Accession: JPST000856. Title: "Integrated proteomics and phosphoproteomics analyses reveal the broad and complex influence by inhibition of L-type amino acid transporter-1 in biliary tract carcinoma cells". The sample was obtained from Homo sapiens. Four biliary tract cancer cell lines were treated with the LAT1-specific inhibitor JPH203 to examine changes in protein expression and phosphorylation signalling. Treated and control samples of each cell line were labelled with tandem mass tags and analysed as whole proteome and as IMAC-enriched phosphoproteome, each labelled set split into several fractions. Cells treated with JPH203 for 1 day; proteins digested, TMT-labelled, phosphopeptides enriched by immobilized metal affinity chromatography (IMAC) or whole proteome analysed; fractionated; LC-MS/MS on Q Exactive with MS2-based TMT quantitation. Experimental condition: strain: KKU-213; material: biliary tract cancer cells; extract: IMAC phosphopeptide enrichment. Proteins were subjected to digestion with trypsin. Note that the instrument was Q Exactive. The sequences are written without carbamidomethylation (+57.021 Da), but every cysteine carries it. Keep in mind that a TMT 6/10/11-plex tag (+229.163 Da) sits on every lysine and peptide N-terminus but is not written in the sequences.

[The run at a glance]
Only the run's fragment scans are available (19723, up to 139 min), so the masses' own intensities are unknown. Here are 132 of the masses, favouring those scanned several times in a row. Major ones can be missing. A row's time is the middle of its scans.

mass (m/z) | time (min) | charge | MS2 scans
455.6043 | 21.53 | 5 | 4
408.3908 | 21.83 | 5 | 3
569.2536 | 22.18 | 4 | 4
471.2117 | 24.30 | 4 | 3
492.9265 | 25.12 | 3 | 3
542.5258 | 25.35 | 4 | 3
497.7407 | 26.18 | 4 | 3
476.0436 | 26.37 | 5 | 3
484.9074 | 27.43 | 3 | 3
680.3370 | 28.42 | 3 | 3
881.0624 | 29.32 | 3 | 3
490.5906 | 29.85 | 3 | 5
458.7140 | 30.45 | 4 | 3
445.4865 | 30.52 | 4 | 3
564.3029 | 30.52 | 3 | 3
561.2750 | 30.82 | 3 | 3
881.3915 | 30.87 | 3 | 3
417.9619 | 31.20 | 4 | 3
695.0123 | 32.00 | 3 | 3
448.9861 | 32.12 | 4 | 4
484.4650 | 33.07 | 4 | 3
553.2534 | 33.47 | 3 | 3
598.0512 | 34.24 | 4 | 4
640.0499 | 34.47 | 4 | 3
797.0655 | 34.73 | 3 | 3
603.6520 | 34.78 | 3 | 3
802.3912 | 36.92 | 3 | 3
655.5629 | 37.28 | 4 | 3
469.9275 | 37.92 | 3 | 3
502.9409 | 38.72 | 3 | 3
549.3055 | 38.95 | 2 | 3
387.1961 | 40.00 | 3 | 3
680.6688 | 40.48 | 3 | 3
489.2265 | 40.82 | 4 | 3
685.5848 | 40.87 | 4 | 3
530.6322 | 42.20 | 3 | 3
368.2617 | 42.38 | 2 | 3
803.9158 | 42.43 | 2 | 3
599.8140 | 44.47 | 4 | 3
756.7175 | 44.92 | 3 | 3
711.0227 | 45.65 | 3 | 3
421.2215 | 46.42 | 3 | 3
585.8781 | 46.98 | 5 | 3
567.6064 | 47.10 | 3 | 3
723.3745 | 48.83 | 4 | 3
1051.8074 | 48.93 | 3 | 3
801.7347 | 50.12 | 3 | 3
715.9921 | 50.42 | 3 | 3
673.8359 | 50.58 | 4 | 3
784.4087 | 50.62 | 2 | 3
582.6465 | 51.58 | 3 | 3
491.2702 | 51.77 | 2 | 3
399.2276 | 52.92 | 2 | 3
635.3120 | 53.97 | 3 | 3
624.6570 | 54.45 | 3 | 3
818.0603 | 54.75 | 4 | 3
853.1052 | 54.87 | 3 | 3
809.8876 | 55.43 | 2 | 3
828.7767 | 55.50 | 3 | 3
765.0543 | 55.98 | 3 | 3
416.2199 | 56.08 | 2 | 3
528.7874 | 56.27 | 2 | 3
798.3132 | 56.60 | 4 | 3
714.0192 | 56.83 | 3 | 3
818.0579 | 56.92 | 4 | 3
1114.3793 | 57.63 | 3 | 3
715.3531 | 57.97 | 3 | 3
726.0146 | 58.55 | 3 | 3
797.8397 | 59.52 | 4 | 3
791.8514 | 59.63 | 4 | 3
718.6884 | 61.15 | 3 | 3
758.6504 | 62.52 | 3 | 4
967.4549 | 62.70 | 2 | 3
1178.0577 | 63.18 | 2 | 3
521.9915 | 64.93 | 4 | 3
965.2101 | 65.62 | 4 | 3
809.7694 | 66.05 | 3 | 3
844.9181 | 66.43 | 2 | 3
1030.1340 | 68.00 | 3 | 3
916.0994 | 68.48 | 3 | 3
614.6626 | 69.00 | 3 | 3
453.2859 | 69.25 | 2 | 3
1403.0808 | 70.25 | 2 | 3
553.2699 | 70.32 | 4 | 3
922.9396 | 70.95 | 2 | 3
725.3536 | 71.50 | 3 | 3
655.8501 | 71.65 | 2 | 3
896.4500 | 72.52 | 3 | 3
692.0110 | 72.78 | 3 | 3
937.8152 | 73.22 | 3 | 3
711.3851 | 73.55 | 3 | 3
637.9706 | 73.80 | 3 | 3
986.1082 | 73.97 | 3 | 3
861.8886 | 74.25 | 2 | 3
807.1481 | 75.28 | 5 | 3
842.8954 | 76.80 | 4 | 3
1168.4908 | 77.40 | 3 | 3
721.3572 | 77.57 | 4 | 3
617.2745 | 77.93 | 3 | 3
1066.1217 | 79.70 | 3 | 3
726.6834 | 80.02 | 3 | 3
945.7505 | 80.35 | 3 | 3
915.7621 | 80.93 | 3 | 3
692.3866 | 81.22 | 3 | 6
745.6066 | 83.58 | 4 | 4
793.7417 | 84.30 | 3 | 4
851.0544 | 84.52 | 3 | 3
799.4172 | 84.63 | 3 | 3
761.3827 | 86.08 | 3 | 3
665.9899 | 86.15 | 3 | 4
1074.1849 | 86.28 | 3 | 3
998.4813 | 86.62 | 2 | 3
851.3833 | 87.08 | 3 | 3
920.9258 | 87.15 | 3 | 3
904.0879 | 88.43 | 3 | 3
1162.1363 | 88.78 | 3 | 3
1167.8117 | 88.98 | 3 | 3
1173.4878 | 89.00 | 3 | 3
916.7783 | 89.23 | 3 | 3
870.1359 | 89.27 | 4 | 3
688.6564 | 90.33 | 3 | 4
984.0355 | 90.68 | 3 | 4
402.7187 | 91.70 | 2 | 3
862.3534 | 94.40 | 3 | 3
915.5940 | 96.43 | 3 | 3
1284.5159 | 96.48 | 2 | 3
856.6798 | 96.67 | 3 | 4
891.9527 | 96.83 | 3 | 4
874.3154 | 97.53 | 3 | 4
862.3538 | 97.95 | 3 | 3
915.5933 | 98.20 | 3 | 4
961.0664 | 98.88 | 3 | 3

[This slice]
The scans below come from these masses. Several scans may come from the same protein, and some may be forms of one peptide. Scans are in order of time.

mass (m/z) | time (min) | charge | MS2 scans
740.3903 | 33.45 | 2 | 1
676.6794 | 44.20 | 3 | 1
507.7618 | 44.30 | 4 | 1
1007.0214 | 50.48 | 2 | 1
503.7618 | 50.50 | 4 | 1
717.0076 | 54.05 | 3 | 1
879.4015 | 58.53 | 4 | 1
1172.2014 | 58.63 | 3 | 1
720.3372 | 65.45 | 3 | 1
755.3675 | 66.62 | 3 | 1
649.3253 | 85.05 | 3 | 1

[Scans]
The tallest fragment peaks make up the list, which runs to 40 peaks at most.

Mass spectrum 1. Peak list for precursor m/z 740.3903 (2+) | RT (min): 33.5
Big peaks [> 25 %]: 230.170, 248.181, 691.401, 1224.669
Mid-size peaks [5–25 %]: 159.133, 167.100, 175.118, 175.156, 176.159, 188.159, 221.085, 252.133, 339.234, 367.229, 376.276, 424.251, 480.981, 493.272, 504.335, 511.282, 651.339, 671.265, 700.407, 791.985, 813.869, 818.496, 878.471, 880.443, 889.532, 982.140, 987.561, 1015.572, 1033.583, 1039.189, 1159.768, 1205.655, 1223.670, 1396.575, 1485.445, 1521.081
Likeliest peptide: HGS(+79.97)ASQVQK
Chance of being right: 0.95
Protein: Neurofibromin (NF1, P21359)
Interpreted peaks:
- y1, 376.276
- y2, 504.335
- y5, 818.496
- y6, 889.532
- b1, 367.229
- b2, 424.251
- y8-H3PO4, 1015.572
- b3-H3PO4, 493.272
- b5-H3PO4, 651.339
- b7-H3PO4, 878.471
- a1, 339.234
- parent-H3PO4++, 691.401
- cleaved tag, 230.170

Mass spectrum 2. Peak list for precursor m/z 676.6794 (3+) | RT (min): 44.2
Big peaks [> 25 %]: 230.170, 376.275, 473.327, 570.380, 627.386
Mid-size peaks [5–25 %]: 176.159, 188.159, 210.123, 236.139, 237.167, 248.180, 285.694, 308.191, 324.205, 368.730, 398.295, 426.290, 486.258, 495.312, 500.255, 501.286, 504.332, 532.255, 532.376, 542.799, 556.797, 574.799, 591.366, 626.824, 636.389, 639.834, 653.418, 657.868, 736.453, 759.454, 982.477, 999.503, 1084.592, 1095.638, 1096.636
Likeliest peptide: RQEM(+15.99)ESGITT(+79.97)PPK
Chance of being right: 0.85
Protein: Neurofibromin (NF1, P21359)
Interpreted peaks:
- y1, 376.275
- y2, 473.327
- y2++, 237.167
- y3, 570.380
- y3++, 285.694
- b7++, 532.255
- y4-H3PO4, 653.418
- b7-CH4SO, 999.503
- cleaved tag, 230.170

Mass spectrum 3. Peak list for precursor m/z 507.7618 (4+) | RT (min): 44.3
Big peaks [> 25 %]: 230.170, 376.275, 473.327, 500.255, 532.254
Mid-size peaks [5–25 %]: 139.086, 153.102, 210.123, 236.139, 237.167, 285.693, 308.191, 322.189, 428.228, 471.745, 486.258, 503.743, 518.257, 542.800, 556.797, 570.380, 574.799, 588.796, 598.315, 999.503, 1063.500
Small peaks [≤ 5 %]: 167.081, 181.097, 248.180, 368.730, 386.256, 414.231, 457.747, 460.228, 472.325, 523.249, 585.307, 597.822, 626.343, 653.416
Same neutral mass as scan 2, in a different charge state and at about the same time. Recurring here: scan 2's b7++, y1, y2, y2++, y3 and y3++.
Likeliest peptide: RQEM(+15.99)ESGITT(+79.97)PPK
Chance of being right: 0.90
Lower-ranked matches: RQEM(+15.99)ESGIT(+79.97)TPPK, 0.10
Protein: Neurofibromin (NF1, P21359)
Interpreted peaks, taking the likeliest candidate:
- y1, 376.275
- y2, 473.327
- y2++, 237.167
- y3, 570.380
- y3++, 285.693
- b3++, 322.189
- b5++, 460.228
- b6++, 503.743
- b7, 1063.500
- b7++, 532.254
- b8++, 588.796
- y4-H3PO4, 653.416
- b3-NH3, 626.343
- b7-CH4SO, 999.503
- b7-H2O++, 523.249
- cleaved tag, 230.170

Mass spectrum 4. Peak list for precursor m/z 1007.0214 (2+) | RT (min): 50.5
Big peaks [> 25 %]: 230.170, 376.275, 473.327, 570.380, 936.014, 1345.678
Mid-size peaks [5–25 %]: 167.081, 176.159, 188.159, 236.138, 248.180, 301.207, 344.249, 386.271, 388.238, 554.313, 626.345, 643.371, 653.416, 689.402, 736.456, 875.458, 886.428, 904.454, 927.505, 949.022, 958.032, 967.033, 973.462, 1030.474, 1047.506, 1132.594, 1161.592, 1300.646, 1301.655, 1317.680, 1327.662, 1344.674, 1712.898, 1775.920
Likeliest peptide: RQEMESGITT(+79.97)PPK with an M+1 precursor
Chance of being right: 0.90
Lower-ranked matches: RQEMESGIT(+79.97)TPPK with an M+1 precursor, 0.05
Protein: Neurofibromin (NF1, P21359)
Interpreted peaks, taking the likeliest candidate:
- y1, 376.275
- y2, 473.327
- y3, 570.380
- b1, 386.271
- b3, 643.371
- b7, 1047.506
- y4-H3PO4, 653.416
- b3-NH3, 626.345
- b5-NH3, 886.428
- b6-NH3, 973.462
- b7-NH3, 1030.474
- b10-H3PO4, 1344.674
- cleaved tag, 230.170
- b10-H3PO4 isotope, 1345.678

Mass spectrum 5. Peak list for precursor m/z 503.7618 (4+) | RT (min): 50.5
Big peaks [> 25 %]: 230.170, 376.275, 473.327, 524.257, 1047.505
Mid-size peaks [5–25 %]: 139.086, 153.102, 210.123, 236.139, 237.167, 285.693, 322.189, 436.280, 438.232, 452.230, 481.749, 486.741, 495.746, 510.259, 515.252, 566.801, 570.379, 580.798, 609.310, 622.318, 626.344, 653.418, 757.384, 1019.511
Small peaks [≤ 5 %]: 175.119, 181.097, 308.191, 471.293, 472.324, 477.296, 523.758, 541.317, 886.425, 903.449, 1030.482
Relative to scan 2, the neutral mass is about 16.00 Da lighter. Shared peaks include scan 2's y1, y2, y2++, y3 and y3++. Shifted by that mass, divided by the ion's charge: that scan's b7++ to 524.257.
Likeliest peptide: RQEMESGITT(+79.97)PPK
Chance of being right: 0.75
Lower-ranked matches: RQEMESGIT(+79.97)TPPK, 0.25
Protein: Neurofibromin (NF1, P21359)
Interpreted peaks, taking the likeliest candidate:
- y1, 376.275
- y2, 473.327
- y2++, 237.167
- y3, 570.379
- y3++, 285.693
- b3++, 322.189
- b5, 903.449
- b5++, 452.230
- b6++, 495.746
- b7, 1047.505
- b7++, 524.257
- b8++, 580.798
- y4-H3PO4, 653.418
- b3-NH3, 626.344
- b4-NH3, 757.384
- b5-NH3, 886.425
- b6-H2O++, 486.741
- b7-NH3, 1030.482
- b7-H2O++, 515.252
- b9-H2O++, 622.318
- a7, 1019.511
- cleaved tag, 230.170

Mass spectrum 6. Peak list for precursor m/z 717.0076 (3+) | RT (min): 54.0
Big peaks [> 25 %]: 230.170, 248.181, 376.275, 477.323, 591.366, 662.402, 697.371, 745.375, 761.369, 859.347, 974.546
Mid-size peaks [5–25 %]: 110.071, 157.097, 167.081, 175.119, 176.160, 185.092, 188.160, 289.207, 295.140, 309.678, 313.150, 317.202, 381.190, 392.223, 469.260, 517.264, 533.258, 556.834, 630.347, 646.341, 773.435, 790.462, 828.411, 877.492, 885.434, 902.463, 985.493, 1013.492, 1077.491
Likeliest peptide: SM(+15.99)S(+79.97)LDMGQPSQANTK
Chance of being right: 0.95
Protein: Neurofibromin (NF1, P21359)
Interpreted peaks:
- y1, 376.275
- y2, 477.323
- y3, 591.366
- y4, 662.402
- y5, 790.462
- y6, 877.492
- y7, 974.546
- b1, 317.202
- b5, 859.347
- y5-NH3, 773.435
- b3-H3PO4, 533.258
- b4-H3PO4, 646.341
- b5-H3PO4, 761.369
- b8-H3PO4, 1077.491
- a1, 289.207
- int. PS-CO, 157.097
- int. PS-H2O, 167.081
- int. PS, 185.092
- int. QPS-H2O, 295.140
- int. QPS, 313.150
- cleaved tag, 230.170

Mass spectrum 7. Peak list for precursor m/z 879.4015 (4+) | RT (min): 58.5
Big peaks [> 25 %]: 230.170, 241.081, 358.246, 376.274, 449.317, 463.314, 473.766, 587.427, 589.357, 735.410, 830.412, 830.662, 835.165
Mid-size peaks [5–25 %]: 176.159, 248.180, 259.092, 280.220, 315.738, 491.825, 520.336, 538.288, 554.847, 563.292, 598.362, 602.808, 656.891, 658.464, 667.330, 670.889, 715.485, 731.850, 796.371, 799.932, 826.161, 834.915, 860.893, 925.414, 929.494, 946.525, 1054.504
Likeliest peptide: KAGPLGGS(+79.97)SY(+79.97)EEEEEEEEGGGGGERK
Chance of being right: 0.45
Lower-ranked matches: KAGPLGGS(+79.97)S(+79.97)YEEEEEEEEGGGGGERK, 0.35; KAGPLGGSS(+79.97)Y(+79.97)EEEEEEEEGGGGGERK, 0.20
Protein: Nectin-1 (NECTIN1, Q15223)
Interpreted peaks, taking the likeliest candidate:
- y1, 376.274
- y8, 946.525
- y8++, 473.766
- y9++, 538.288
- y10++, 602.808
- y11++, 667.330
- y12++, 731.850
- y13++, 796.371
- y14++, 860.893
- y15++, 925.414
- b1, 587.427
- b2, 658.464
- b3, 715.485
- b3++, 358.246
- b5++, 463.314
- b6++, 491.825
- b7++, 520.336
- y8-NH3, 929.494
- b8-H3PO4++, 554.847
- b9-H3PO4++, 598.362
- int. EE-H2O, 241.081
- int. EE, 259.092
- cleaved tag, 230.170

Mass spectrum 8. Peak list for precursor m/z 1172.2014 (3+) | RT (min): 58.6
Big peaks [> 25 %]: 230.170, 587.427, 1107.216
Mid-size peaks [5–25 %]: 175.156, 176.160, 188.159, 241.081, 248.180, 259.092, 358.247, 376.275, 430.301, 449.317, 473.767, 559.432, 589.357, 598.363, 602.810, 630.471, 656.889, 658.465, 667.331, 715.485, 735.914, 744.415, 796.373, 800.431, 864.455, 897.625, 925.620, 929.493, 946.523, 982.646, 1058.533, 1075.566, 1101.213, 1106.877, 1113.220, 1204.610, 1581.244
Likeliest peptide: KAGPLGGS(+79.97)SY(+79.97)EEEEEEEEGGGGGERK
Chance of being right: 0.40
Lower-ranked matches: KAGPLGGSS(+79.97)Y(+79.97)EEEEEEEEGGGGGERK, 0.40; KAGPLGGS(+79.97)S(+79.97)YEEEEEEEEGGGGGERK, 0.10
Protein: Nectin-1 (NECTIN1, Q15223)
Interpreted peaks, taking the likeliest candidate:
- y1, 376.275
- y8, 946.523
- y8++, 473.767
- y9, 1075.566
- y10, 1204.610
- y10++, 602.810
- y11++, 667.331
- y13++, 796.373
- b1, 587.427
- b2, 658.465
- b3, 715.485
- b3++, 358.247
- b5, 925.620
- b6, 982.646
- y8-NH3, 929.493
- y9-NH3, 1058.533
- b9-H3PO4++, 598.363
- a1, 559.432
- a2, 630.471
- a5, 897.625
- int. EE-H2O, 241.081
- int. EE, 259.092
- cleaved tag, 230.170

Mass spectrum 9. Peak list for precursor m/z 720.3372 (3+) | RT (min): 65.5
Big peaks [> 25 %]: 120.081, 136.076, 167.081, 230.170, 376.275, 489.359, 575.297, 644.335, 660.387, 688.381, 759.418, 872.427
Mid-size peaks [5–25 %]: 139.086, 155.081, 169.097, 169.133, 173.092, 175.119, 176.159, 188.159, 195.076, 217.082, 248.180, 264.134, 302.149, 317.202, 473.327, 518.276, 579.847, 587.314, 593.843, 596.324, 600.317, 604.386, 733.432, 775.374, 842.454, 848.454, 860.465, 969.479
Likeliest peptide: SNSGLATYS(+79.97)PPMGPVSER
Chance of being right: 0.90
Lower-ranked matches: SNSGLATY(+79.97)SPPMGPVSER, 0.10
Protein: Neurofibromin (NF1, P21359)
Interpreted peaks, taking the likeliest candidate:
- y1, 175.119
- y5, 587.314
- y6, 644.335
- y7, 775.374
- y8, 872.427
- y9, 969.479
- b1, 317.202
- b3, 518.276
- b4, 575.297
- b5, 688.381
- b6, 759.418
- b7, 860.465
- b7-H2O, 842.454
- a5, 660.387
- int. GP, 155.081
- int. AT, 173.092
- int. SE, 217.082
- imm(Y), 136.076
- cleaved tag, 230.170

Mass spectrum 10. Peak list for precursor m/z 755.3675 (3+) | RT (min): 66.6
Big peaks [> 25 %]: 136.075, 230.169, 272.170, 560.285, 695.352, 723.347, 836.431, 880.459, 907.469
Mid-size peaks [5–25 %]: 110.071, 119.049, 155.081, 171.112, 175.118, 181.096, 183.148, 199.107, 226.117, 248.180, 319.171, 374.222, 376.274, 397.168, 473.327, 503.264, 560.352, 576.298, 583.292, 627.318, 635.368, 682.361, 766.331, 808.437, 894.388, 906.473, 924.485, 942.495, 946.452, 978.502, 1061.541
Likeliest peptide: GSEGYLAATYPTVGQTS(+79.97)PR
Chance of being right: 0.80
Lower-ranked matches: GSEGYLAATYPTVGQT(+79.97)SPR, 0.05
Protein: Neurofibromin (NF1, P21359)
Interpreted peaks, taking the likeliest candidate:
- y1, 175.118
- y2, 272.170
- b2, 374.222
- b3, 503.264
- b4, 560.285
- b5, 723.347
- b6, 836.431
- b7, 907.469
- b8, 978.502
- y6-H3PO4, 627.318
- y9-H3PO4, 924.485
- b9-H2O, 1061.541
- a5, 695.352
- a6, 808.437
- int. PT-CO, 171.112
- int. PT-H2O, 181.096
- int. PT, 199.107
- imm(Y), 136.075
- cleaved tag, 230.169

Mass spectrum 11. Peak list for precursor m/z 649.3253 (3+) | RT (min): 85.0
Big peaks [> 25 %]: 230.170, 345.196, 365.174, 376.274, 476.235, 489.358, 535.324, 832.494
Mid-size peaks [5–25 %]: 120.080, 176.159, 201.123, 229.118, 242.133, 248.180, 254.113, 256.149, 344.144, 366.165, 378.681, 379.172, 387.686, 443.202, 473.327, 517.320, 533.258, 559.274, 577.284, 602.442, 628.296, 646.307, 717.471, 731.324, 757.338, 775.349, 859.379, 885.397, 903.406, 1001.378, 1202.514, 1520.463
Likeliest peptide: DMTS(+79.97)EQLDDILK
Chance of being right: 0.95
Protein: Sodium/potassium-transporting ATPase subunit alpha-1 (ATP1A1, P05023)
Interpreted peaks:
- y1, 376.274
- y2, 489.358
- y3, 602.442
- y4, 717.471
- y5, 832.494
- b1, 345.196
- b2, 476.235
- b3, 577.284
- b6, 1001.378
- b3-H2O, 559.274
- b4-H3PO4, 646.307
- b5-H3PO4, 775.349
- b6-H3PO4, 903.406
- int. LD-CO, 201.123
- int. LD, 229.118
- int. LDD, 344.144
- cleaved tag, 230.170

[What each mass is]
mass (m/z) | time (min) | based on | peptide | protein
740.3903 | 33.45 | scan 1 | HGS(+79.97)ASQVQK | NF1
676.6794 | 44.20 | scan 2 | RQEM(+15.99)ESGITT(+79.97)PPK | NF1
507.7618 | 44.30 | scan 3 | RQEM(+15.99)ESGITT(+79.97)PPK (site uncertain) | NF1
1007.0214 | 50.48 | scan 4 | RQEMESGITT(+79.97)PPK with an M+1 precursor (site uncertain) | NF1
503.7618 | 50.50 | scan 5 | RQEMESGITT(+79.97)PPK (site uncertain) | NF1
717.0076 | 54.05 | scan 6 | SM(+15.99)S(+79.97)LDMGQPSQANTK | NF1
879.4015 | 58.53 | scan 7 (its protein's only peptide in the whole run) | KAGPLGGS(+79.97)SY(+79.97)EEEEEEEEGGGGGERK (site uncertain) | NECTIN1 (rests on one peptide)
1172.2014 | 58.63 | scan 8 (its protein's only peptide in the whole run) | KAGPLGGS(+79.97)SY(+79.97)EEEEEEEEGGGGGERK (site uncertain) | NECTIN1 (rests on one peptide)
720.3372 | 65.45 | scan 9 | SNSGLATYS(+79.97)PPMGPVSER (site uncertain) | NF1
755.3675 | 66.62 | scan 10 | GSEGYLAATYPTVGQTS(+79.97)PR (site uncertain) | NF1
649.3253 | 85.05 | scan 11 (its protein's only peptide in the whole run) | DMTS(+79.97)EQLDDILK | ATP1A1 (rests on one peptide)

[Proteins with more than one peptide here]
- Scans 1, 2, 3, 4, 5, 6, 9 and 10: 5 peptides of Neurofibromin (NF1, P21359). These scans cover residues 856-873, 2499-2517, 2521-2535, 2556-2568 and 2815-2823 of its 2839 residues.